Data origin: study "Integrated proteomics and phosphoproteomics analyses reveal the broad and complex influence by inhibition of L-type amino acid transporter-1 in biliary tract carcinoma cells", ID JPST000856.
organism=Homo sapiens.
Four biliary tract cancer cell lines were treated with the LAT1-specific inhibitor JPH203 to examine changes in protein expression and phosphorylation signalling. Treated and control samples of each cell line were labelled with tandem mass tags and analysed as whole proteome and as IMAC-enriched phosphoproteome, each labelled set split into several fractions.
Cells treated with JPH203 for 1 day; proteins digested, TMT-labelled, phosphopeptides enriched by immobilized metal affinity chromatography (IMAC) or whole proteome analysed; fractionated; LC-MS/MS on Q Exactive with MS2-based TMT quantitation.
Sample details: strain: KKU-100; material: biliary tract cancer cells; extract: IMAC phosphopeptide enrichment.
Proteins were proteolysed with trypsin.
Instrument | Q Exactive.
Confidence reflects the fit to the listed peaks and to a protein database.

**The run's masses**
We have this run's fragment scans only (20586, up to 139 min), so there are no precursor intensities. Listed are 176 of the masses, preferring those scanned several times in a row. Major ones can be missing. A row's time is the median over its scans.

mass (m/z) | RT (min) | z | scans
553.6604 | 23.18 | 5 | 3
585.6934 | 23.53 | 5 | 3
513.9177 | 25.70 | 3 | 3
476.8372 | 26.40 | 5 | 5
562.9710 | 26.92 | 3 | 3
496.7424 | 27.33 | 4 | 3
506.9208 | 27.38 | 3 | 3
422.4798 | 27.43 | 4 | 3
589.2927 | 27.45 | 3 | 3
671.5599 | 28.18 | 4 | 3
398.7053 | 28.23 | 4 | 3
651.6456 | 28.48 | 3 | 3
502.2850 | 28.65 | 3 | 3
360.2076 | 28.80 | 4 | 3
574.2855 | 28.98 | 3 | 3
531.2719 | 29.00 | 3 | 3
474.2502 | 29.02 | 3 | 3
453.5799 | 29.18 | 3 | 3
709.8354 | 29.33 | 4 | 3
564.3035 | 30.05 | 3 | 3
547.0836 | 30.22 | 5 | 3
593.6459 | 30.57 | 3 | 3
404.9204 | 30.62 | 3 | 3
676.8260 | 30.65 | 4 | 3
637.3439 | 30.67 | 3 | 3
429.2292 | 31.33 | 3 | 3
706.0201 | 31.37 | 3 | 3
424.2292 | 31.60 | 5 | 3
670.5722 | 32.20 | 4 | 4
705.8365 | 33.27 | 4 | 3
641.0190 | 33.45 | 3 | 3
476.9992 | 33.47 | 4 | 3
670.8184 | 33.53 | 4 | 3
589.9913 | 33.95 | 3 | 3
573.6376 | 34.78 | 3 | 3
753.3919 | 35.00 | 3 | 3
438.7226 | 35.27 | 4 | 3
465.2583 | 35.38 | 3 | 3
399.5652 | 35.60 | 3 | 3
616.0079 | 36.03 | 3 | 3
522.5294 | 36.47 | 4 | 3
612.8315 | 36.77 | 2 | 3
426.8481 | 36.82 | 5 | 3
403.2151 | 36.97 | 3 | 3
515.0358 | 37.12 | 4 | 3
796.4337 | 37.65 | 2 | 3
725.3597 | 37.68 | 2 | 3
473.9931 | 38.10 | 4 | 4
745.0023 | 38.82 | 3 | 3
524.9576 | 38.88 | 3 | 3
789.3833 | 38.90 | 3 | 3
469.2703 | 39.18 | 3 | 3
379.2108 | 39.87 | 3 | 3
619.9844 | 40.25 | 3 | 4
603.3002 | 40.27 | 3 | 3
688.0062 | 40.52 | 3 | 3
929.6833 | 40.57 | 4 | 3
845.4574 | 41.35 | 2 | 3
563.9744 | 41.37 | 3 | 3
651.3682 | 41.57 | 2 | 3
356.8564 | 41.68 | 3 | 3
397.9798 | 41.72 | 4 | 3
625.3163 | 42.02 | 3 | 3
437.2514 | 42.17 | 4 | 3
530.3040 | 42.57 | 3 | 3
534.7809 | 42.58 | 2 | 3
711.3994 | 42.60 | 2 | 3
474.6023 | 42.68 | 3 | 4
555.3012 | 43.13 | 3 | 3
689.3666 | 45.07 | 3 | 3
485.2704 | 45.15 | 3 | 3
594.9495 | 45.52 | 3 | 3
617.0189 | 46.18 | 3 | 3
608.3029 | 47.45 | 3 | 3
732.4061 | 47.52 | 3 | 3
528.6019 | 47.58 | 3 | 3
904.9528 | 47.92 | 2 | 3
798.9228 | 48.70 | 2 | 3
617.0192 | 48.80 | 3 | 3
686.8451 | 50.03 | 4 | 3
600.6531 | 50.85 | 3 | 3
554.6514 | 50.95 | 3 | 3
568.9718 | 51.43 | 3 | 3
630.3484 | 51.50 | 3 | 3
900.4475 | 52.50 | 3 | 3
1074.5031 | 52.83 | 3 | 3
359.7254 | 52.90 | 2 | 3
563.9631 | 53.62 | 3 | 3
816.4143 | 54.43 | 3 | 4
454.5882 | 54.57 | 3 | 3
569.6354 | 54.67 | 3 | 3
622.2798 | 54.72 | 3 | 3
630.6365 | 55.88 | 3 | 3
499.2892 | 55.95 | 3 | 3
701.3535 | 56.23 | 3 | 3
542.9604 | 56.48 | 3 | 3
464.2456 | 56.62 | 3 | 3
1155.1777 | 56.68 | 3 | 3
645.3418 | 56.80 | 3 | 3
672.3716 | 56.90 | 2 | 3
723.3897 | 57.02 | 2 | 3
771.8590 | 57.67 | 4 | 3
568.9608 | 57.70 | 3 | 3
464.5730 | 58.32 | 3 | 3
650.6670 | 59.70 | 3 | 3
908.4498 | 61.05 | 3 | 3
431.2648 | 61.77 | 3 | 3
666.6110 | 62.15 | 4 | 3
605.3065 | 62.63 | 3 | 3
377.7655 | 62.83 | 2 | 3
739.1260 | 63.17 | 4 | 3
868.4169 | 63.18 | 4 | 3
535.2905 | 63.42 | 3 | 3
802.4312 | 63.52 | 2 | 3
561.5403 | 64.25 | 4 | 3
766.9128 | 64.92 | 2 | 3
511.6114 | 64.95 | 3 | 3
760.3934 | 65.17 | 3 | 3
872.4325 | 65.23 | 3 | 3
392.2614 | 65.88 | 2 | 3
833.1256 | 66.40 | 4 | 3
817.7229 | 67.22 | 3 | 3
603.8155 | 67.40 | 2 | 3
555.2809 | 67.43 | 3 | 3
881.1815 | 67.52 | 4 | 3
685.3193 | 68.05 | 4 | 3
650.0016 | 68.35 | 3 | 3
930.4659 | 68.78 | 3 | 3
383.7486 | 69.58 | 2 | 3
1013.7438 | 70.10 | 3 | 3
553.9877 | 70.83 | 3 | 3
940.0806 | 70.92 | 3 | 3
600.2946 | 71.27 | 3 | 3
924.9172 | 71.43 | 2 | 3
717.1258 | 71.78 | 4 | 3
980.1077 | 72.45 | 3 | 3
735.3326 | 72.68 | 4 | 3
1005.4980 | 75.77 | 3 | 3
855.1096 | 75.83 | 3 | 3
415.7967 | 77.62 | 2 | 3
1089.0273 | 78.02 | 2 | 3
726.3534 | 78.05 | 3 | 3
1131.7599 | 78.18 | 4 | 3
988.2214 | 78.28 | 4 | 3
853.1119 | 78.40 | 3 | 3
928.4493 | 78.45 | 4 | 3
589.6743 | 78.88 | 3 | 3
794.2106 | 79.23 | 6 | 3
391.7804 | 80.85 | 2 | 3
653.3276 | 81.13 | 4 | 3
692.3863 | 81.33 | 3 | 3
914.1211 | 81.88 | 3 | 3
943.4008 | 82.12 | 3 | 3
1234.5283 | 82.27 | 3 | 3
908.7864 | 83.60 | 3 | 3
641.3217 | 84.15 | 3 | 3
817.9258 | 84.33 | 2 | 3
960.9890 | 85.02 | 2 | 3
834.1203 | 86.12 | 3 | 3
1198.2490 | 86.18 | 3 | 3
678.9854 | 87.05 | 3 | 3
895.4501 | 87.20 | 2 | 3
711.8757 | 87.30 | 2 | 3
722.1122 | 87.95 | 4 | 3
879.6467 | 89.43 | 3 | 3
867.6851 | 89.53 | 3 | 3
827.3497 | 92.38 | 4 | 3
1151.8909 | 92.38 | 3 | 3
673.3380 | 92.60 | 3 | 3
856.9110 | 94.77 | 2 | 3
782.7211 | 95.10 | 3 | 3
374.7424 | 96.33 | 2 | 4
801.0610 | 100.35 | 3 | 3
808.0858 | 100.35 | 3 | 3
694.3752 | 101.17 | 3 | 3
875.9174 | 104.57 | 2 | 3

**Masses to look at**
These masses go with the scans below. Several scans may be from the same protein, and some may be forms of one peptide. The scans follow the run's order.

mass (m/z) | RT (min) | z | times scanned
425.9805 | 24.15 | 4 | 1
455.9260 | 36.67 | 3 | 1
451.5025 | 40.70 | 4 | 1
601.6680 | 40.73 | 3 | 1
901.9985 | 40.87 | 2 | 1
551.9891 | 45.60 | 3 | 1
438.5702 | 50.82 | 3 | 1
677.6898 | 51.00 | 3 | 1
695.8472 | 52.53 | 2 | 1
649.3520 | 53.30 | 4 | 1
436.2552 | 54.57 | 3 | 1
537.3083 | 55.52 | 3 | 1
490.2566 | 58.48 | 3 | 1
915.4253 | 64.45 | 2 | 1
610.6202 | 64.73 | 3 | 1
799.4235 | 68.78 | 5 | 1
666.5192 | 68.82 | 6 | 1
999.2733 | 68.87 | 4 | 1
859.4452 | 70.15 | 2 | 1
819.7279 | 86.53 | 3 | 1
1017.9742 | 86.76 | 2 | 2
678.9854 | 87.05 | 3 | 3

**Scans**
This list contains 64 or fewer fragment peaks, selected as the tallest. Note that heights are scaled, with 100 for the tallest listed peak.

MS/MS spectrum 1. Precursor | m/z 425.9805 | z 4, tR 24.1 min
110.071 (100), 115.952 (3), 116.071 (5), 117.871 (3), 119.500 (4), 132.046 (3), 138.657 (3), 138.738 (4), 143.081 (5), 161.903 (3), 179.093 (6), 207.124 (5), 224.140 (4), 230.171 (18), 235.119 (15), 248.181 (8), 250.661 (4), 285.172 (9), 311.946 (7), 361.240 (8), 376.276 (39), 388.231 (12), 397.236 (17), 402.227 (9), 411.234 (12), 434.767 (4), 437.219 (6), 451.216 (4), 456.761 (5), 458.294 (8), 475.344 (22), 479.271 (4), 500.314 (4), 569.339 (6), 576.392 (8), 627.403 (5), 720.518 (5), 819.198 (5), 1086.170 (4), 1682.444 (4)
Suggested sequence: (+229.16)-NRS(+79.97)PHHSTVK(+229.16) [confident]
Protein: Smad nuclear-interacting protein 1 (SNIP1, Q8TAD8)
Fragment matches: 110.071 (Imm-H) | 376.276 (y1) | 475.344 (y2) | 230.171 (cleaved tag) | 235.119 (int PH) | 285.172 (b3-98^2) | 402.227 (b5-98^2) | 576.392 (y3) | 569.339 (b3-98) | 207.124 (int PH-28) | 451.216 (b5^2) | 500.314 (b2) | 250.661 (b2^2)

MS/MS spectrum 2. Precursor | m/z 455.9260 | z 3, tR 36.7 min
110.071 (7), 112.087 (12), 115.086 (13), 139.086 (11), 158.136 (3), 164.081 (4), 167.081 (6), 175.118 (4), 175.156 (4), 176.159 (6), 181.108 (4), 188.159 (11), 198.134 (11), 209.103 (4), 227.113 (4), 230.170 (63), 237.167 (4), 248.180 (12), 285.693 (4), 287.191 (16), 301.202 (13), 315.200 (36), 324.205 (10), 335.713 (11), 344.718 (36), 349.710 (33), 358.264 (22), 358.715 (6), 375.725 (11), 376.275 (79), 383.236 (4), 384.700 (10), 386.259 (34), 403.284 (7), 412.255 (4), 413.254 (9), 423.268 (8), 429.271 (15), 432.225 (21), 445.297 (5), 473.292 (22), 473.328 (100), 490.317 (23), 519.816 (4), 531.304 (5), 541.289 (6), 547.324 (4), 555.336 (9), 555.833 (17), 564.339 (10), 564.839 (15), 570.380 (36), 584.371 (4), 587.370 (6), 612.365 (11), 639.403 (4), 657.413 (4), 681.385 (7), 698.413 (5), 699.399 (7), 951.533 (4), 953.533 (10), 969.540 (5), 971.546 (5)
Suggested sequence: (+229.16)-GVSRS(+79.97)PPK(+229.16) [confident]
Protein: Smad nuclear-interacting protein 1 (SNIP1, Q8TAD8)
Fragment matches: 473.328 (y2) | 376.275 (y1) | 230.170 (cleaved tag) | 570.380 (y3) | 315.200 (b4^2) | 386.259 (b2) | 349.710 (b5-98^2) | 473.292 (b3) | 358.264 (a2) | 287.191 (b1) | 112.087 (Imm-R-17) | 612.365 (b4-17) | 423.268 (p-98^3) | 698.413 (b5-98) | 445.297 (a3) | 285.693 (y3^2) | 237.167 (y2^2) | 639.403 (y4-98)

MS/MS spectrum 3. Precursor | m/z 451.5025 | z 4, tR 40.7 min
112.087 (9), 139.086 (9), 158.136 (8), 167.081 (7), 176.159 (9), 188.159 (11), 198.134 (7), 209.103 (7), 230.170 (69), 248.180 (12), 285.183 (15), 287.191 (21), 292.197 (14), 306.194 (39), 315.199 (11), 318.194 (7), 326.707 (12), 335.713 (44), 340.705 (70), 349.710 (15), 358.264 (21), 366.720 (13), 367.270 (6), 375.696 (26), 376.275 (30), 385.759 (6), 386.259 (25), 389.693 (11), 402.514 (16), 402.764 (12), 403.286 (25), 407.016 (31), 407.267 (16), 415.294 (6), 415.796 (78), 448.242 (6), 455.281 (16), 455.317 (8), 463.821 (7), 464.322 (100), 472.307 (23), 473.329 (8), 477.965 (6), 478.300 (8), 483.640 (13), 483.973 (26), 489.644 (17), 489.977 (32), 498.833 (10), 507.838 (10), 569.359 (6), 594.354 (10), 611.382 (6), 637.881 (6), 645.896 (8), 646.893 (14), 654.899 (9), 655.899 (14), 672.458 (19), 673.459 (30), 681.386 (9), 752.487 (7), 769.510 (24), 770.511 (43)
Relative to scan 2, this peptide measures about 437.22 Da heavier. The peaks in common include that scan's b1, b2 and y1.
Suggested sequence: (+229.16)-GVS(+79.97)RS(+79.97)PPK(+229.16)K(+229.16) [confident]
Protein: Smad nuclear-interacting protein 1 (SNIP1, Q8TAD8)
Fragment matches: 464.322 (y4^2) | 415.796 (y3^2) | 230.170 (cleaved tag) | 306.194 (b4-98^2) | 376.275 (y1) | 386.259 (b2) | 358.264 (a2) | 287.191 (b1) | 455.281 (b3-98) | 389.693 (b5-98^2) | 498.833 (y5-98^2) | 112.087 (Imm-R-17) | 611.382 (b4-98) | 367.270 (y2^2)

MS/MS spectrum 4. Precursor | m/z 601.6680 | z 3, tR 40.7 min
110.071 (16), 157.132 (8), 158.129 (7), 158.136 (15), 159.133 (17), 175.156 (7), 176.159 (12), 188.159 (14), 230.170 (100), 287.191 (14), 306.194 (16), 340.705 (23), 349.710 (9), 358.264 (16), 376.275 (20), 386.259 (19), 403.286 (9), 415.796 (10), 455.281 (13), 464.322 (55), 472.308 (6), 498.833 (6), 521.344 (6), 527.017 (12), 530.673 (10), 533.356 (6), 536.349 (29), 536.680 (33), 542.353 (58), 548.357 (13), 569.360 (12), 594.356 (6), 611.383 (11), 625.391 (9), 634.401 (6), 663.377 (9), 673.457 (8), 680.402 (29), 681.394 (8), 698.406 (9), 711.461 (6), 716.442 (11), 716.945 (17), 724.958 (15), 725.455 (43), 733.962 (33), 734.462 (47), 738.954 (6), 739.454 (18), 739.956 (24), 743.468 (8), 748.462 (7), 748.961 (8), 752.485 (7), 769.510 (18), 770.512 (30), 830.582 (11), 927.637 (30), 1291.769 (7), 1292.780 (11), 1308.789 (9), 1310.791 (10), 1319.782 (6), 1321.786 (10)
Same neutral mass as scan 3, in a different charge state and at about the same time. Shared peaks include scan 3's b1, b2, y1, y3^2 and y4^2.
Suggested sequence: (+229.16)-GVS(+79.97)RS(+79.97)PPK(+229.16)K(+229.16) [confident]
Protein: Smad nuclear-interacting protein 1 (SNIP1, Q8TAD8)
Fragment matches: 230.170 (cleaved tag) | 464.322 (y4^2) | 927.637 (y4) | 376.275 (y1) | 386.259 (b2) | 306.194 (b4-98^2) | 358.264 (a2) | 287.191 (b1) | 455.281 (b3-98) | 611.383 (b4-98) | 830.582 (y3) | 415.796 (y3^2) | 498.833 (y5-98^2)

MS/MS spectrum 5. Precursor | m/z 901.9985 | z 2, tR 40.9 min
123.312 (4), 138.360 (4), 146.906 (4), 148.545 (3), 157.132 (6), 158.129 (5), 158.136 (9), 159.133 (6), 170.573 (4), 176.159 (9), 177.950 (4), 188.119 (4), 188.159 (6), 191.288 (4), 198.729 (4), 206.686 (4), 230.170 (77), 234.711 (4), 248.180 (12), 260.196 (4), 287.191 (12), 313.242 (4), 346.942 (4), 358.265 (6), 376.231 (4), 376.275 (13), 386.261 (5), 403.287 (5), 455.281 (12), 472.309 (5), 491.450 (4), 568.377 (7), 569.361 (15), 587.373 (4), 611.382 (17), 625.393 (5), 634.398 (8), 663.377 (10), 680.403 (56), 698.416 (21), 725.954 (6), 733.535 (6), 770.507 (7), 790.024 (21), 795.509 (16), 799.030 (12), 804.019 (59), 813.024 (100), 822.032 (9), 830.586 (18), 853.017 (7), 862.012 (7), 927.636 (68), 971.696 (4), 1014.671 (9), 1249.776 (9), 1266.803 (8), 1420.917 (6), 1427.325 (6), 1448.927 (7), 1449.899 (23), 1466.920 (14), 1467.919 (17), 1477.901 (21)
The same neutral mass as scan 4, at another charge and at about the same time. Recurring here: scan 4's b1, b2, y1, y3 and y4.
Suggested sequence: (+229.16)-GVS(+79.97)RS(+79.97)PPK(+229.16)K(+229.16) [confident]
Protein: Smad nuclear-interacting protein 1 (SNIP1, Q8TAD8)
Fragment matches: 230.170 (cleaved tag) | 927.636 (y4) | 830.586 (y3) | 611.382 (b4-98) | 376.275 (y1) | 287.191 (b1) | 455.281 (b3-98) | 853.017 (p-98^2) | 358.265 (a2) | 733.535 (y2) | 386.261 (b2)

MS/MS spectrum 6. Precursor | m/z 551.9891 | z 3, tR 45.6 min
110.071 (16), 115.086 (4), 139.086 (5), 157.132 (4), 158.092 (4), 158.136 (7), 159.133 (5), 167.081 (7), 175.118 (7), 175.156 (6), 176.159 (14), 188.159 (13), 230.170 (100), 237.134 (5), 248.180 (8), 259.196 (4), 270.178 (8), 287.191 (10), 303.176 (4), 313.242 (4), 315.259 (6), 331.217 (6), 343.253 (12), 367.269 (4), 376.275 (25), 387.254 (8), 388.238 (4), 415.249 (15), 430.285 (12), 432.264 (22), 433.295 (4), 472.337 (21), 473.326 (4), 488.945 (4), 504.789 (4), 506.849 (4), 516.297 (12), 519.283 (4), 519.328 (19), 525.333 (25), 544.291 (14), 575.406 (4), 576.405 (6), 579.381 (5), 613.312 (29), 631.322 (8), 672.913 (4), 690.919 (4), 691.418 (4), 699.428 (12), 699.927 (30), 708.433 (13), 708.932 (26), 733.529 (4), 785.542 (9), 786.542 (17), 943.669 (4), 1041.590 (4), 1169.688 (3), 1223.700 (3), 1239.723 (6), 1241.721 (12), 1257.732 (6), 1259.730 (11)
Suggested sequence: (+229.16)-GQES(+79.97)PLK(+229.16)K(+229.16) [confident]
Protein: Phosphatidylinositide phosphatase SAC2 (INPP5F, Q9Y2H2)
Fragment matches: 230.170 (cleaved tag) | 613.312 (b4-98) | 376.275 (y1) | 472.337 (y4^2) | 519.328 (p-98^3) | 415.249 (b2) | 544.291 (b3) | 516.297 (a3) | 287.191 (b1) | 387.254 (a2) | 367.269 (y2^2) | 506.849 (y5-98^2) | 943.669 (y4) | 259.196 (a1) | 733.529 (y2)

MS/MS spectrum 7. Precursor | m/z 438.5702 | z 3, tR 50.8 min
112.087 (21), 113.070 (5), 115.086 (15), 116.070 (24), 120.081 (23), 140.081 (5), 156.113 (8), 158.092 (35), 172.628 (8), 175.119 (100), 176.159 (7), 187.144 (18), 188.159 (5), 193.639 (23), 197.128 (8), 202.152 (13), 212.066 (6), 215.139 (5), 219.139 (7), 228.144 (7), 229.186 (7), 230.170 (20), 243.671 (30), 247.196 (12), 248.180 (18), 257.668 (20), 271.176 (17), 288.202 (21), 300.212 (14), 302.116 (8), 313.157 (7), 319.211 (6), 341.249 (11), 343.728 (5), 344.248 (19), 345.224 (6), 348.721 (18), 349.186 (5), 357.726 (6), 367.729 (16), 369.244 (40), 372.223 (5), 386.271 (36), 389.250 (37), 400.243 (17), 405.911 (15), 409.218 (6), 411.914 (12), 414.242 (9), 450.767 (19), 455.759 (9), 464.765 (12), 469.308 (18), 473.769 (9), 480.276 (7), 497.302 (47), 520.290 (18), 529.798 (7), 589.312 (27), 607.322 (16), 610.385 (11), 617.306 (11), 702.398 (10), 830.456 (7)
Suggested sequence: (+229.16)-RQLS(+79.97)MTLR [confident]
Protein: Cyclin-dependent kinase 16 (CDK16, Q00536)
Fragment matches: 175.119 (y1) | 497.302 (b2-17) | 389.250 (y3) | 386.271 (b1) | 158.092 (y1-17) | 589.312 (y5-98) | 193.639 (b1^2) | 288.202 (y2) | 112.087 (Imm-R-17) | 230.170 (cleaved tag) | 257.668 (b2^2) | 348.721 (b4-98^2) | 187.144 (int TL-28) | 520.290 (y4) | 271.176 (y2-17) | 405.911 (p-98^3) | 464.765 (b6-98^2) | 610.385 (b3-17) | 702.398 (y6-98) | 414.242 (b5-98^2) | 197.128 (int TL-18) | 830.456 (y7-98) | 372.223 (y3-17) | 215.139 (int TL)

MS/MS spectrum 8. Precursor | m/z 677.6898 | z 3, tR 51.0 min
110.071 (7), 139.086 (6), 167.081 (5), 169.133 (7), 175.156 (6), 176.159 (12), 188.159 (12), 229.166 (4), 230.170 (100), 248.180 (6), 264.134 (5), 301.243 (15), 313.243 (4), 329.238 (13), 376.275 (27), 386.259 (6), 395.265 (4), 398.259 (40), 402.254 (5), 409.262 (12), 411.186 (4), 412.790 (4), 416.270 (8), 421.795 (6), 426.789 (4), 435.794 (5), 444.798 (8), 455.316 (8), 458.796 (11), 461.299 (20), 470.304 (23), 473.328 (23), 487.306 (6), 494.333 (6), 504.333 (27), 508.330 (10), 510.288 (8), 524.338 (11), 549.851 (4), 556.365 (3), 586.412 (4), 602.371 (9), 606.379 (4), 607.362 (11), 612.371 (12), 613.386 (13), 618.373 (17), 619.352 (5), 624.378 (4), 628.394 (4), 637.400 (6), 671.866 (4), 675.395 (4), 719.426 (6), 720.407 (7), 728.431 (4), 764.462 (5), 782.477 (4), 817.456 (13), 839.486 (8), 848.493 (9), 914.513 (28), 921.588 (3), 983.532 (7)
Suggested sequence: (+229.16)-VS(+79.97)PK(+229.16)S(+79.97)PPTDQK(+229.16) [confident]
Protein: Uncharacterized protein KIAA1671 (KIAA1671, Q9BY89)
Fragment matches: 230.170 (cleaved tag) | 398.259 (b2-98) | 914.513 (y6) | 376.275 (y1) | 504.333 (y2) | 301.243 (a1) | 817.456 (y5) | 329.238 (b1) | 510.288 (b5-98^2) | 720.407 (y4) | 983.532 (y7-98) | 487.306 (y2-17) | 719.426 (y9-98^2) | 411.186 (int PPTD) | 426.789 (b4-98^2)

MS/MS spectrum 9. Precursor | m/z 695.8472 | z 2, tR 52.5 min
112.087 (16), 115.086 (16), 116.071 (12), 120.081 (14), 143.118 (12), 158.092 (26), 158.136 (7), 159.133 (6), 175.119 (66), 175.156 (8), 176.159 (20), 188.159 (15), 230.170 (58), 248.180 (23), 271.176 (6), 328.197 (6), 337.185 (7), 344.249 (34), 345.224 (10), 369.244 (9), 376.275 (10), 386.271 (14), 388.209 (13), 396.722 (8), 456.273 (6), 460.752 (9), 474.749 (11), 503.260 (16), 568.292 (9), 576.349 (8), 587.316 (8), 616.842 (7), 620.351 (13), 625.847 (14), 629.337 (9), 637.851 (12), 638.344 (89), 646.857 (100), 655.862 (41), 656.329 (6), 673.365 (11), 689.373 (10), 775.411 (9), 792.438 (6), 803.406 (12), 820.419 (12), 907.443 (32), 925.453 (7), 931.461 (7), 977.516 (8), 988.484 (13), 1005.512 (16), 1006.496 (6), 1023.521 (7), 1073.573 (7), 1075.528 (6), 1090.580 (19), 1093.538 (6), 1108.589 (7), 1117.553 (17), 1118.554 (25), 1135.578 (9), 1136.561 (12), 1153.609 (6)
Suggested sequence: (+229.16)-RSMS(+79.97)FQGIR [confident]
Protein: Desmoplakin (DSP, P15924)
Fragment matches: 646.857 (p-98^2) | 175.119 (y1) | 230.170 (cleaved tag) | 907.443 (y8-98) | 158.092 (y1-17) | 112.087 (Imm-R-17) | 1005.512 (b7-98) | 503.260 (b7-98^2) | 386.271 (b1) | 120.081 (Imm-F) | 620.351 (y5) | 820.419 (b5-98) | 673.365 (b4-98) | 474.749 (b6-98^2) | 345.224 (y3) | 689.373 (y6-98) | 587.316 (b3-17) | 576.349 (a3) | 337.185 (b4-98^2) | 328.197 (y3-17) | 271.176 (y2-17) | 456.273 (b2-17)

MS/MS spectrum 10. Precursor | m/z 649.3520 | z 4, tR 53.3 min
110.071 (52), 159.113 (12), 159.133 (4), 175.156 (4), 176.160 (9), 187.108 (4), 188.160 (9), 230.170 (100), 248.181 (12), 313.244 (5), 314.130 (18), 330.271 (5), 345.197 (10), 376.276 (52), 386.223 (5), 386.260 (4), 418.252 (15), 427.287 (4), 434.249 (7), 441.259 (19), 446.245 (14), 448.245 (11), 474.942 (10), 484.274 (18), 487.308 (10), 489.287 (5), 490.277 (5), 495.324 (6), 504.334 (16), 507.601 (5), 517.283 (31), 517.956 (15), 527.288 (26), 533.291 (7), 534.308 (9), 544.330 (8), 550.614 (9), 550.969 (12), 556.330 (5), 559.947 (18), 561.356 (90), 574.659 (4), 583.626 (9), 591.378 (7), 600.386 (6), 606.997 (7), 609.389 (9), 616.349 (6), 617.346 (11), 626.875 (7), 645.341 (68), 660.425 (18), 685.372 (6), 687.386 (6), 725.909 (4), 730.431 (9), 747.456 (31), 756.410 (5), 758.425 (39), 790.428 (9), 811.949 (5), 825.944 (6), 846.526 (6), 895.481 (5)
Suggested sequence: (+229.16)-DTAQLHK(+229.16)S(+79.97)EEAVSVGQK(+229.16) [confident]
Protein: Polyamine-transporting ATPase 13A2 (ATP13A2, Q9NQ11)
Fragment matches: 230.170 (cleaved tag) | 561.356 (y3) | 645.341 (b4) | 110.071 (Imm-H) | 376.276 (y1) | 758.425 (b5) | 747.456 (y5) | 517.283 (b3) | 559.947 (b10^3) | 660.425 (y4) | 504.334 (y2) | 418.252 (b7^3) | 446.245 (b2) | 159.113 (int VS-28) | 617.346 (a4) | 448.245 (b6^2) | 487.308 (y2-17) | 345.197 (b1) | 790.428 (b10-98^2) | 730.431 (y5-17) | 583.626 (b11^3) | 544.330 (y3-17) | 626.875 (b7^2) | 495.324 (int HK(+229.16)) | 825.944 (b11-98^2) | 846.526 (y6) | 895.481 (b6) | 489.287 (a3) | 187.108 (int VS) | 725.909 (b9-98^2)

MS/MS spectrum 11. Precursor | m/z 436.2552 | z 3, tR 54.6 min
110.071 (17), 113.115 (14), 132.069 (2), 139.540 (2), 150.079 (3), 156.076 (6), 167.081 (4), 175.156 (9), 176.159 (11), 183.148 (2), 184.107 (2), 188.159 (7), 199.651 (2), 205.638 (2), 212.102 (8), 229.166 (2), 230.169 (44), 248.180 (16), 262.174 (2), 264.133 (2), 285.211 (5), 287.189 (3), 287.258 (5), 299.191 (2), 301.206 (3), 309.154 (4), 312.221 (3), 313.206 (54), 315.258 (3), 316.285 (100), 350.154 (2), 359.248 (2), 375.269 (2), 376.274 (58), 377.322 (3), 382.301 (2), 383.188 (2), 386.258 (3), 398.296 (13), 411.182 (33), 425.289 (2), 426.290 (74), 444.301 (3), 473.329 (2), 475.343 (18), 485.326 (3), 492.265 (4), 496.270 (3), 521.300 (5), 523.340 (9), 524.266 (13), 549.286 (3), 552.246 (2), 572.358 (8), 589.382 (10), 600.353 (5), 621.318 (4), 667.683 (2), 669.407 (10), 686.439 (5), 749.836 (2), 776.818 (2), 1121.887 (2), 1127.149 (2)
Suggested sequence: (+229.16)-T(+79.97)LPPNVK(+229.16) [confident]
Protein: Uncharacterized protein KIAA1671 (KIAA1671, Q9BY89)
Fragment matches: 426.290 (b2-98) | 376.274 (y1) | 230.169 (cleaved tag) | 411.182 (b1) | 475.343 (y2) | 524.266 (b2) | 589.382 (y3) | 669.407 (y4-17) | 523.340 (b3-98) | 572.358 (y3-17) | 686.439 (y4) | 621.318 (b3) | 309.154 (int PPN) | 496.270 (a2) | 359.248 (y1-17) | 383.188 (a1)

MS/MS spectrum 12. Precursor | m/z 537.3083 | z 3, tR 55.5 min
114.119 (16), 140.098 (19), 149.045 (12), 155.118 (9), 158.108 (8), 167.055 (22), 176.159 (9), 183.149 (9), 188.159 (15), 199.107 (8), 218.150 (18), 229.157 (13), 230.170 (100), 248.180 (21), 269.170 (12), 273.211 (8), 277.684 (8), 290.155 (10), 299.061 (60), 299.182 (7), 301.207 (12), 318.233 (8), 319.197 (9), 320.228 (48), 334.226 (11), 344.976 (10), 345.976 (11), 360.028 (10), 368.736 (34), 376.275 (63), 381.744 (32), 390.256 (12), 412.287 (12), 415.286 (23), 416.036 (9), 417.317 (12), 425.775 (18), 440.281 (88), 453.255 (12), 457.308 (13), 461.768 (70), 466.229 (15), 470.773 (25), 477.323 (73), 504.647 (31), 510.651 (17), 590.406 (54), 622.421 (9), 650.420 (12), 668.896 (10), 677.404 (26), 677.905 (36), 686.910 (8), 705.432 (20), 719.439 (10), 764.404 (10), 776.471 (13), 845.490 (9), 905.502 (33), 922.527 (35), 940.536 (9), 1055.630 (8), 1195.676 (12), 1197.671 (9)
Suggested sequence: (+229.16)-ARPLS(+79.97)ADLTK(+229.16) [confident]
Protein: Uncharacterized protein KIAA1671 (KIAA1671, Q9BY89)
Fragment matches: 230.170 (cleaved tag) | 440.281 (b2-17) | 477.323 (y2) | 461.768 (b7-98^2) | 376.275 (y1) | 590.406 (y3) | 922.527 (b7-98) | 368.736 (b5-98^2) | 504.647 (p-98^3) | 705.432 (y4) | 457.308 (b2) | 776.471 (y5) | 229.157 (b2^2) | 269.170 (b3-17^2) | 301.207 (b1) | 650.420 (b4-17) | 334.226 (b4^2) | 845.490 (y6-98) | 273.211 (a1) | 277.684 (b3^2) | 1055.630 (y8-98)

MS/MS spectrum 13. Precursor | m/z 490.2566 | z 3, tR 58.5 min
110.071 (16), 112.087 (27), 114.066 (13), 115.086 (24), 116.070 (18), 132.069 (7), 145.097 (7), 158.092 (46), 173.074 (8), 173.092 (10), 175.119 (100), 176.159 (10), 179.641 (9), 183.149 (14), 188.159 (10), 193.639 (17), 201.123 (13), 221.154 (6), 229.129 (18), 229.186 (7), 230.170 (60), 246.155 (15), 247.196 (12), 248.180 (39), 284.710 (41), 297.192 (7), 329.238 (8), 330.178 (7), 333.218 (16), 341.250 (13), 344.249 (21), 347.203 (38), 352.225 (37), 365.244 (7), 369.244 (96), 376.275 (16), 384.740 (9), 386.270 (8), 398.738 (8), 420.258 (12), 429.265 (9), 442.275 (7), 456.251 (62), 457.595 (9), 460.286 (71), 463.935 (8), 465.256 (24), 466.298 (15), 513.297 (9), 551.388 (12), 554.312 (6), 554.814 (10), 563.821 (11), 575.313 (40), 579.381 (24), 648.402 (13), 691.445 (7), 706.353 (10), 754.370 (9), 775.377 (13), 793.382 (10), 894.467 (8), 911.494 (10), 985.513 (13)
Suggested sequence: (+229.16)-RPLS(+79.97)MDLTAR [confident]
Protein: Uncharacterized protein KIAA1671 (KIAA1671, Q9BY89)
Fragment matches: 175.119 (y1) | 460.286 (y4) | 456.251 (b6-98^2) | 230.170 (cleaved tag) | 158.092 (y1-17) | 575.313 (y5) | 347.203 (y3) | 112.087 (Imm-R-17) | 579.381 (b3-17) | 229.129 (y2-17) | 193.639 (b1^2) | 333.218 (b4-98^2) | 466.298 (b2-17) | 246.155 (y2) | 985.513 (y9-98) | 775.377 (y7-98) | 173.092 (int TA) | 706.353 (y6) | 911.494 (b6-98) | 457.595 (p-98^3) | 398.738 (b5-98^2) | 386.270 (b1) | 442.275 (y4-18) | 330.178 (y3-17) | 145.097 (int TA-28)

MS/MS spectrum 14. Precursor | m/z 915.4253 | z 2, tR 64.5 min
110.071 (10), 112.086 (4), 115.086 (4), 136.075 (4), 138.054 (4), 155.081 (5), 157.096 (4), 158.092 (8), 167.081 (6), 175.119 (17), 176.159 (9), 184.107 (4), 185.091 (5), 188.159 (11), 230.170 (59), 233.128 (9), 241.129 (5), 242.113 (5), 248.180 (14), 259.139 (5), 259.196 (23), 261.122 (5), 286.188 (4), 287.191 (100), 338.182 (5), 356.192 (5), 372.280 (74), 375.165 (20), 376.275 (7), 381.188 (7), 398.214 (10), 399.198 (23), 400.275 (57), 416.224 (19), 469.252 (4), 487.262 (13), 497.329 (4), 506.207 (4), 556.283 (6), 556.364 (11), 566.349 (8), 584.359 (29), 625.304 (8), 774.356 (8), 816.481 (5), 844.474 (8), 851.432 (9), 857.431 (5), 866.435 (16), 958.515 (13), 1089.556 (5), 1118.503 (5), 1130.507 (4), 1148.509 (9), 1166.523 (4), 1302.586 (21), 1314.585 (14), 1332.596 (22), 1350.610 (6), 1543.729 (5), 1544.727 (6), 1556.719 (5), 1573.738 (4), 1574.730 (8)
Suggested sequence: (+229.16)-GLPSPYNMSS(+79.97)APGSR [fairly confident]
Protein: Desmoplakin (DSP, P15924)
Fragment matches: 287.191 (b1) | 372.280 (a2) | 230.170 (cleaved tag) | 400.275 (b2) | 584.359 (b4) | 259.196 (a1) | 399.198 (y4-17) | 1332.596 (y13-98) | 375.165 (int PYN) | 416.224 (y4) | 175.119 (y1) | 866.435 (p-98^2) | 487.262 (y5) | 958.515 (b7) | 556.364 (a4) | 398.214 (y4-18) | 1148.509 (y11-98) | 233.128 (int PY-28) | 844.474 (b6) | 774.356 (y8-98) | 566.349 (b4-18) | 158.092 (y1-17) | 167.081 (int PS-18) | 556.283 (y6-98) | 242.113 (int PGS) | 816.481 (a6) | 261.122 (int PY) | 185.091 (int PS) | 1089.556 (b8) | 155.081 (int PG) | 112.086 (Imm-R-17) | 469.252 (y5-18) | 497.329 (b3) | 157.096 (int PS-28) | 506.207 (int PYNM) | 136.075 (Imm-Y)

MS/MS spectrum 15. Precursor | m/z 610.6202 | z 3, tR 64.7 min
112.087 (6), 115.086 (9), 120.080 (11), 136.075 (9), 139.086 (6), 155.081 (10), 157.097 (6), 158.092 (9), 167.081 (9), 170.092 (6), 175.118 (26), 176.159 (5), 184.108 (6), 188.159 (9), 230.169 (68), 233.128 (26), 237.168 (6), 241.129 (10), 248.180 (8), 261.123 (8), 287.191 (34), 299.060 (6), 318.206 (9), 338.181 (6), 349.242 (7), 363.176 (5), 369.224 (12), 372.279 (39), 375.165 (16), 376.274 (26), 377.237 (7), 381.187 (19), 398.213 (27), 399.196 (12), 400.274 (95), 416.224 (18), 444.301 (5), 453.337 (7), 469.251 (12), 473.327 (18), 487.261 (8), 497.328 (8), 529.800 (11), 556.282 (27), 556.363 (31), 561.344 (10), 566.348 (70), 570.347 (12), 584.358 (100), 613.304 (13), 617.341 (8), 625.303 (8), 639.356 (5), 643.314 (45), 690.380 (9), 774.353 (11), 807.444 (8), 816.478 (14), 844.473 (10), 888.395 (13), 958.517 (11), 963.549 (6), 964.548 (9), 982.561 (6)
Same neutral mass as scan 14, at another charge and at about the same time. The peaks in common include scan 14's b2, b3, b4, b6, b7, y1, y4 and y5.
Suggested sequence: (+229.16)-GLPSPYNMSS(+79.97)APGSR [fairly confident]
Protein: Desmoplakin (DSP, P15924)
Fragment matches: 584.358 (b4) | 400.274 (b2) | 566.348 (b4-18) | 230.169 (cleaved tag) | 643.314 (y7-98) | 372.279 (a2) | 287.191 (b1) | 556.363 (a4) | 556.282 (y6-98) | 398.213 (y4-18) | 233.128 (int PY-28) | 175.118 (y1) | 416.224 (y4) | 375.165 (int PYN) | 816.478 (a6) | 888.395 (y9-98) | 399.196 (y4-17) | 469.251 (y5-18) | 774.353 (y8-98) | 958.517 (b7) | 155.081 (int PG) | 844.473 (b6) | 136.075 (Imm-Y) | 158.092 (y1-17) | 261.123 (int PY) | 497.328 (b3) | 487.261 (y5) | 112.087 (Imm-R-17)

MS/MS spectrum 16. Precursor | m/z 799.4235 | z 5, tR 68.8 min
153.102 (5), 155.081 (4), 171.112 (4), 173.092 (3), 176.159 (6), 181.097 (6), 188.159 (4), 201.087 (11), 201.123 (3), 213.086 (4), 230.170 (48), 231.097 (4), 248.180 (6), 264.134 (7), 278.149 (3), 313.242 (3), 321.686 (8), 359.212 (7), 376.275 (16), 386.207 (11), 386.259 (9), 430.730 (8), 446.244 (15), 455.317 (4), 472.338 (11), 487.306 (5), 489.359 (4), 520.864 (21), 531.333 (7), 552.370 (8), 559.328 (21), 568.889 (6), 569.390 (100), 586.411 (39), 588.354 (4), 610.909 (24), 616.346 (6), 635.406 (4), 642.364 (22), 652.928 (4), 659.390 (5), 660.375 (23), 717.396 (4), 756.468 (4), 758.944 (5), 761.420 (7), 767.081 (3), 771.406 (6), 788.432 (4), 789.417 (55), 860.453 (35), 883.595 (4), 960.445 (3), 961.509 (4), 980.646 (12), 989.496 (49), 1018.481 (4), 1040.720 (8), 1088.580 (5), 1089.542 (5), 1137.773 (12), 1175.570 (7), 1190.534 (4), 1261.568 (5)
Suggested sequence: (+229.16)-ESLTEAEVATEK(+229.16)EGEDGDQPTT(+79.97)PPK(+229.16)PLK(+229.16) [fairly confident]
Protein: DNA ligase 1 (LIG1, P18858)
Fragment matches: 569.390 (y6^2) | 789.417 (b5) | 989.496 (b7) | 230.170 (cleaved tag) | 586.411 (y3) | 860.453 (b6) | 610.909 (y7-98^2) | 660.375 (b4) | 642.364 (b4-18) | 520.864 (y5^2) | 559.328 (b3) | 376.275 (y1) | 446.244 (b2) | 1137.773 (y6) | 201.087 (int EA) | 472.338 (y4^2) | 552.370 (int PPK(+229.16)) | 1040.720 (y5) | 359.212 (b1) | 761.420 (a5) | 531.333 (a3) | 771.406 (b5-18) | 616.346 (int EK(+229.16)E) | 487.306 (int EK(+229.16)) | 659.390 (int ATEK(+229.16)) | 758.944 (y9^2) | 717.396 (int TEK(+229.16)E) | 588.354 (int TEK(+229.16)) | 155.081 (int AT-18) | 213.086 (int TE-18) | 455.317 (int PK(+229.16)) | 489.359 (y2) | 171.112 (int VA) | 231.097 (int TE) | 173.092 (int AT) | 201.123 (int SL)

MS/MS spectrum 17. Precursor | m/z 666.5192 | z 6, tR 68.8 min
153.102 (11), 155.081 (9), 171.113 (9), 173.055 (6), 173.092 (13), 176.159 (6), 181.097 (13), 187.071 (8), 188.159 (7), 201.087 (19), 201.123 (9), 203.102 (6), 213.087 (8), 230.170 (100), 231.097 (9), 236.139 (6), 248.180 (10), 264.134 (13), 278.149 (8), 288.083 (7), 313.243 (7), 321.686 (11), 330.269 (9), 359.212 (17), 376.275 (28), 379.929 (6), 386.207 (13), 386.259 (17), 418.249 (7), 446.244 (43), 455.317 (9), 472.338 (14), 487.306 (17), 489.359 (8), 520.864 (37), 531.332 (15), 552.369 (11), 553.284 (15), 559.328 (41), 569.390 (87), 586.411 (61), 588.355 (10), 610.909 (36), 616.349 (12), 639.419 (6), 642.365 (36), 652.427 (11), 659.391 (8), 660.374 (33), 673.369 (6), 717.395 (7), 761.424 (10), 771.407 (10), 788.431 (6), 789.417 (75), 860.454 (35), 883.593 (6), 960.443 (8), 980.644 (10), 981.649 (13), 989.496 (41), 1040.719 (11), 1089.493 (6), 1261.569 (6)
Suggested sequence: (+229.16)-ESLTEAEVATEK(+229.16)EGEDGDQPTT(+79.97)PPK(+229.16)PLK(+229.16) at M+1 [fairly confident] / (+229.16)-ESLTEAEVAT(+79.97)EK(+229.16)EGEDGDQPTTPPK(+229.16)PLK(+229.16) at M+1 [doubtful]
Localization is not certain.
Protein: DNA ligase 1 (LIG1, P18858)
Fragment matches (top candidate): 230.170 (cleaved tag) | 569.390 (y6^2) | 789.417 (b5) | 586.411 (y3) | 446.244 (b2) | 559.328 (b3) | 989.496 (b7) | 520.864 (y5^2) | 610.909 (y7-98^2) | 642.365 (b4-18) | 860.454 (b6) | 660.374 (b4) | 376.275 (y1) | 201.087 (int EA) | 359.212 (b1) | 487.306 (int EK(+229.16)) | 531.332 (a3) | 472.338 (y4^2) | 173.092 (int AT) | 616.349 (int EK(+229.16)E) | 1040.719 (y5) | 552.369 (int PPK(+229.16)) | 771.407 (b5-18) | 588.355 (int TEK(+229.16)) | 761.424 (a5) | 171.113 (int VA) | 455.317 (int PK(+229.16)) | 231.097 (int TE) | 155.081 (int AT-18) | 201.123 (int SL) | 187.071 (int EG) | 213.087 (int TE-18) | 489.359 (y2) | 659.391 (int ATEK(+229.16)) | 717.395 (int TEK(+229.16)E) | 288.083 (int DGD) | 418.249 (a2) | 203.102 (int TE-28) | 379.929 (y6^3) | 173.055 (int DG) | 673.369 (int EK(+229.16)EG)

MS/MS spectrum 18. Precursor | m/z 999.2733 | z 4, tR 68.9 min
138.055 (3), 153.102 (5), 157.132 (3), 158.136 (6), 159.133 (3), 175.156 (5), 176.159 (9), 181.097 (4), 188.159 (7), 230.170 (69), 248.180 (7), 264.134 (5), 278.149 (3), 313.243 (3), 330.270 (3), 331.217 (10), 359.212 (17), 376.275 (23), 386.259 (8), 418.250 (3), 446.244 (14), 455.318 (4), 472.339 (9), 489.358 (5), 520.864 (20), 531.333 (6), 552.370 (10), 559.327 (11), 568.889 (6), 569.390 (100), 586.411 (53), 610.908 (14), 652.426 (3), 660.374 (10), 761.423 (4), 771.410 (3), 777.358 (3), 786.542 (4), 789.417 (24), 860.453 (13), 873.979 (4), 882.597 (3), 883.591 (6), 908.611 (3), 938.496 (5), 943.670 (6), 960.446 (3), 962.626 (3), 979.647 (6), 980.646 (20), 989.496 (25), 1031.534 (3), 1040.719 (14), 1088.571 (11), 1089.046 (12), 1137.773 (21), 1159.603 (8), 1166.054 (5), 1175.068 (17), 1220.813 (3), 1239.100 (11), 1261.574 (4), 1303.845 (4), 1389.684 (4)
Suggested sequence: (+229.16)-ESLTEAEVATEK(+229.16)EGEDGDQPTT(+79.97)PPK(+229.16)PLK(+229.16) at M+1 [confident]
Protein: DNA ligase 1 (LIG1, P18858)
Fragment matches: 569.390 (y6^2) | 230.170 (cleaved tag) | 586.411 (y3) | 989.496 (b7) | 789.417 (b5) | 376.275 (y1) | 1137.773 (y6) | 520.864 (y5^2) | 359.212 (b1) | 1175.068 (b18^2) | 610.908 (y7-98^2) | 1040.719 (y5) | 446.244 (b2) | 860.453 (b6) | 1089.046 (b16^2) | 1088.571 (b8) | 1239.100 (b19^2) | 559.327 (b3) | 660.374 (b4) | 331.217 (a1) | 552.370 (int PPK(+229.16)) | 472.339 (y4^2) | 1159.603 (b9) | 531.333 (a3) | 943.670 (y4) | 1166.054 (b18-18^2) | 938.496 (b13^2) | 489.358 (y2) | 873.979 (b12^2) | 1389.684 (b11) | 455.318 (int PK(+229.16)) | 761.423 (a5) | 1031.534 (b15^2) | 418.250 (a2) | 1220.813 (y7-98) | 771.410 (b5-18)

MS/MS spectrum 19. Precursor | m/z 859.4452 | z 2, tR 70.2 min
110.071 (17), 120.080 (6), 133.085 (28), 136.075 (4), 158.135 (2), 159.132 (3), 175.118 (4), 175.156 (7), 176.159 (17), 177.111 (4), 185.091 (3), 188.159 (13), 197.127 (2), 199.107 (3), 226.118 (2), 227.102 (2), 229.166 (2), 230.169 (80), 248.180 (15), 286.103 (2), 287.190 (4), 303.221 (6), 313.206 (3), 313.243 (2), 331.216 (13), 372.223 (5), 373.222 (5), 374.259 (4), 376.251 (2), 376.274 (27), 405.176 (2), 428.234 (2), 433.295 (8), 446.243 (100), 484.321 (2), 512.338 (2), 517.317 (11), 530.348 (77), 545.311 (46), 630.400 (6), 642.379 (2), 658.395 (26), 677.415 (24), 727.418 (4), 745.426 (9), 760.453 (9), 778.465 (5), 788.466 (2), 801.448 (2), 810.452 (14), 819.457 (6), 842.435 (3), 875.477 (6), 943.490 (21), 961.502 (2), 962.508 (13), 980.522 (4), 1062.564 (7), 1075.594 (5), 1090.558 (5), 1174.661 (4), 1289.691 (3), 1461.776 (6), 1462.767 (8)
Suggested sequence: (+229.16)-TDVISDT(+79.97)FPGK(+229.16) [fairly confident]
Protein: Uncharacterized protein KIAA1671 (KIAA1671, Q9BY89)
Fragment matches: 446.243 (b2) | 230.169 (cleaved tag) | 530.348 (y3) | 545.311 (b3) | 376.274 (y1) | 658.395 (b4) | 677.415 (y4) | 943.490 (b7-98) | 810.452 (p-98^2) | 962.508 (y7-98) | 331.216 (b1) | 517.317 (a3) | 760.453 (y5-98) | 745.426 (b5) | 433.295 (y2) | 875.477 (y6-98) | 120.080 (Imm-F) | 630.400 (a4) | 303.221 (a1) | 1090.558 (b8-98) | 1075.594 (y8-98) | 727.418 (b5-18) | 1174.661 (y9-98) | 1289.691 (y10-98) | 842.435 (b6-18) | 428.234 (b2-18) | 512.338 (y3-18)

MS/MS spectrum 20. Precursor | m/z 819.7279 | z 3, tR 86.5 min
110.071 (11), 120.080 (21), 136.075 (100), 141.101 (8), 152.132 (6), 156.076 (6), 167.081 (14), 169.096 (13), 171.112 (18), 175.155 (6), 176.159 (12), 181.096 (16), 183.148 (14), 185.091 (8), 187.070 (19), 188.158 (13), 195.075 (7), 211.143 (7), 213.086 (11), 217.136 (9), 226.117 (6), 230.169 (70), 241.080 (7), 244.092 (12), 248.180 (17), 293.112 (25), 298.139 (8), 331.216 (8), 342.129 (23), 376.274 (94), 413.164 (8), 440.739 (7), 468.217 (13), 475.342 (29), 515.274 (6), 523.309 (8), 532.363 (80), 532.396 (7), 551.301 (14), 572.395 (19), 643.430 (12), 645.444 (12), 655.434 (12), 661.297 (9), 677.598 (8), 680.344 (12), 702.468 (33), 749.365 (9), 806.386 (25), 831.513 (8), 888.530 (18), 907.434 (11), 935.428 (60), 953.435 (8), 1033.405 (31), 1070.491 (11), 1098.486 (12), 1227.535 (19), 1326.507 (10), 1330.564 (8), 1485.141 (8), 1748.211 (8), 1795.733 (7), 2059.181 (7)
Suggested sequence: (+229.16)-TGYES(+79.97)GEYEMLGEGLGVK(+229.16) [confident]
Protein: Dynactin subunit 2 (DCTN2, Q13561)
Fragment matches: 136.075 (Imm-Y) | 376.274 (y1) | 532.363 (y3) | 230.169 (cleaved tag) | 935.428 (b7-98) | 702.468 (y5) | 1033.405 (b7) | 475.342 (y2) | 293.112 (int YE) | 806.386 (b6-98) | 187.070 (int GE) | 1227.535 (b9-98) | 888.530 (y7) | 171.112 (int LG) | 551.301 (b3) | 244.092 (int GEG) | 1098.486 (b8-98) | 645.444 (y4) | 680.344 (b4) | 749.365 (b5-98) | 831.513 (y6) | 523.309 (a3) | 331.216 (b1)

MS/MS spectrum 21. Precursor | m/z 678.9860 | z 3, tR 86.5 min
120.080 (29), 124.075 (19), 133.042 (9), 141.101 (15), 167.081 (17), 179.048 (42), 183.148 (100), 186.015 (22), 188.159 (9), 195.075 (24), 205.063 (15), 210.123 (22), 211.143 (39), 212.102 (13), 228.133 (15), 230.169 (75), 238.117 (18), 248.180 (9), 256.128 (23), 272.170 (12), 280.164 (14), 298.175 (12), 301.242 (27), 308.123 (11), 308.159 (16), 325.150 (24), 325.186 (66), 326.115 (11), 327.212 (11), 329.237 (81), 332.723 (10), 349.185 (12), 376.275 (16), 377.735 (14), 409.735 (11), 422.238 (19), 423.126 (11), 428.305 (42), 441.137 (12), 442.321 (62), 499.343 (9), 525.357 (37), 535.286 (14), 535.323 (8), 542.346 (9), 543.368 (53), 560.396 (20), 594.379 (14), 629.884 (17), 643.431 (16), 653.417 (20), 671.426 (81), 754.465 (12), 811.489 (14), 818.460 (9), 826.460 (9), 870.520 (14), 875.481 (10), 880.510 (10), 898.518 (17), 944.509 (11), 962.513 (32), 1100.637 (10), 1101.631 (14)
Suggested sequence: (+229.16)-VLTQM(+15.99)GSPLNPIS(+79.97)S(+79.97)VS [tentative] / (+229.16)-VLTQM(+15.99)GSPLNPIS(+79.97)SVS(+79.97) [doubtful] / (+229.16)-VLTQM(+15.99)GSPLNPISS(+79.97)VS(+79.97) [doubtful]
Localization is not certain.
Protein: Mothers against decapentaplegic homolog 5 (SMAD5, Q99717)
Fragment matches (top candidate): 329.237 (b1) | 671.426 (b4) | 230.169 (cleaved tag) | 325.186 (int PLN) | 442.321 (b2) | 543.368 (b3) | 525.357 (b3-18) | 962.513 (b7) | 301.242 (a1) | 653.417 (b4-18) | 422.238 (int PLNP) | 898.518 (b7-64) | 643.431 (a4) | 811.489 (b6-64) | 280.164 (int SPL-18) | 298.175 (int SPL) | 441.137 (y4-98) | 754.465 (b5-64) | 944.509 (b7-18) | 875.481 (b6) | 818.460 (b5) | 535.323 (int PLNPI)

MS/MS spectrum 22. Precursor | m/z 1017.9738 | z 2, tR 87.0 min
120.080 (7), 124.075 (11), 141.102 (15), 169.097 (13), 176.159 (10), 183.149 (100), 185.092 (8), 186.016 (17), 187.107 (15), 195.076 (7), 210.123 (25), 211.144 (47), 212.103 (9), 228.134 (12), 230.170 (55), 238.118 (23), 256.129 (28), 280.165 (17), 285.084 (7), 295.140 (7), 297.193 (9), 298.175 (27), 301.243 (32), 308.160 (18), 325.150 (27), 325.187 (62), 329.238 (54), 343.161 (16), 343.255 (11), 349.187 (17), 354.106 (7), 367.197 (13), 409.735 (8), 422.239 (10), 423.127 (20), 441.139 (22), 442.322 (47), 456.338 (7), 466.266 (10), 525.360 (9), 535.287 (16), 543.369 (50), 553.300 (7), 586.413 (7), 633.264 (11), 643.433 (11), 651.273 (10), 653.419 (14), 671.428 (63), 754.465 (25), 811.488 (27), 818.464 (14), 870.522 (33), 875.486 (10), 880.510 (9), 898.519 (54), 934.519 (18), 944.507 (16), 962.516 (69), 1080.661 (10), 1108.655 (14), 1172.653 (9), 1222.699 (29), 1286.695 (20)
Suggested sequence: (+229.16)-VLTQM(+15.99)GSPLNPISS(+79.97)VS(+79.97) [leaning] / (+229.16)-VLTQM(+15.99)GSPLNPIS(+79.97)SVS(+79.97) [doubtful]
Localization is not certain.
Protein: Mothers against decapentaplegic homolog 5 (SMAD5, Q99717)
Fragment matches (top candidate): 962.516 (b7) | 671.428 (b4) | 325.187 (int PLN) | 230.170 (cleaved tag) | 329.238 (b1) | 898.519 (b7-64) | 543.369 (b3) | 442.322 (b2) | 301.243 (a1) | 1222.699 (b10-64) | 811.488 (b6-64) | 298.175 (int SPL) | 754.465 (b5-64) | 441.139 (y4-98) | 1286.695 (b10) | 934.519 (a7) | 186.016 (y1) | 280.165 (int SPL-18) | 944.507 (b7-18) | 187.107 (y2-98) | 1108.655 (b9-64) | 653.419 (b4-18) | 818.464 (b5) | 643.433 (a4) | 875.486 (b6) | 422.239 (int PLNP) | 651.273 (y6-98) | 525.360 (b3-18) | 1172.653 (b9) | 285.084 (y2) | 354.106 (y3-98)

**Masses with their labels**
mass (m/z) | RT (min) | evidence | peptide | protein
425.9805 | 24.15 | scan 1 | (+229.16)-NRS(+79.97)PHHSTVK(+229.16) | SNIP1
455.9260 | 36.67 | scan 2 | (+229.16)-GVSRS(+79.97)PPK(+229.16) | SNIP1
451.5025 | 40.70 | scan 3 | (+229.16)-GVS(+79.97)RS(+79.97)PPK(+229.16)K(+229.16) | SNIP1
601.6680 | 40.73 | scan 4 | (+229.16)-GVS(+79.97)RS(+79.97)PPK(+229.16)K(+229.16) | SNIP1
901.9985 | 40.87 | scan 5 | (+229.16)-GVS(+79.97)RS(+79.97)PPK(+229.16)K(+229.16) | SNIP1
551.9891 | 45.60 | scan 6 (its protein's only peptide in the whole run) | (+229.16)-GQES(+79.97)PLK(+229.16)K(+229.16) | INPP5F (rests on one peptide)
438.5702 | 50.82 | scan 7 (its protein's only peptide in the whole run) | (+229.16)-RQLS(+79.97)MTLR | CDK16 (rests on one peptide)
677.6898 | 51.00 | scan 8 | (+229.16)-VS(+79.97)PK(+229.16)S(+79.97)PPTDQK(+229.16) | KIAA1671
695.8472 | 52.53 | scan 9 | (+229.16)-RSMS(+79.97)FQGIR | DSP
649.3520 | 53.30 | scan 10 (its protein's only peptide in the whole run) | (+229.16)-DTAQLHK(+229.16)S(+79.97)EEAVSVGQK(+229.16) | ATP13A2 (rests on one peptide)
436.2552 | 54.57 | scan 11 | (+229.16)-T(+79.97)LPPNVK(+229.16) | KIAA1671
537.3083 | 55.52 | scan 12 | (+229.16)-ARPLS(+79.97)ADLTK(+229.16) | KIAA1671
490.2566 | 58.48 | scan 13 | (+229.16)-RPLS(+79.97)MDLTAR | KIAA1671
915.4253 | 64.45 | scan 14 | (+229.16)-GLPSPYNMSS(+79.97)APGSR | DSP
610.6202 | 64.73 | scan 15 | (+229.16)-GLPSPYNMSS(+79.97)APGSR | DSP
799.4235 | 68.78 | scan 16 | (+229.16)-ESLTEAEVATEK(+229.16)EGEDGDQPTT(+79.97)PPK(+229.16)PLK(+229.16) | LIG1
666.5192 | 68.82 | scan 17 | (+229.16)-ESLTEAEVATEK(+229.16)EGEDGDQPTT(+79.97)PPK(+229.16)PLK(+229.16) at M+1 (site uncertain) | LIG1
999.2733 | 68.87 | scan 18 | (+229.16)-ESLTEAEVATEK(+229.16)EGEDGDQPTT(+79.97)PPK(+229.16)PLK(+229.16) at M+1 | LIG1
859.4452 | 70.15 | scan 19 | (+229.16)-TDVISDT(+79.97)FPGK(+229.16) | KIAA1671
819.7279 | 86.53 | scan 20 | (+229.16)-TGYES(+79.97)GEYEMLGEGLGVK(+229.16) | DCTN2
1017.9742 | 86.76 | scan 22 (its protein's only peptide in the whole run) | (+229.16)-VLTQM(+15.99)GSPLNPISS(+79.97)VS(+79.97) (site uncertain) | SMAD5 (rests on one peptide)
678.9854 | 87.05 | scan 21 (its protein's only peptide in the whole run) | (+229.16)-VLTQM(+15.99)GSPLNPIS(+79.97)S(+79.97)VS (site uncertain) | SMAD5 (rests on one peptide)

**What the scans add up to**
- Scans 1, 2, 3, 4 and 5: 3 peptides of Smad nuclear-interacting protein 1 (SNIP1, Q8TAD8). These scans cover residues 72-80 and 97-106 of its 396 residues.
- Scans 8, 11, 12, 13 and 19: 5 peptides of Uncharacterized protein KIAA1671 (KIAA1671, Q9BY89). These scans cover residues 281-290, 504-513, 951-957, 1179-1189 and 1362-1372 of its 1806 residues.
- Scans 9, 14 and 15: 2 peptides of Desmoplakin (DSP, P15924). These scans cover residues 2206-2214 and 2812-2826 of its 2871 residues.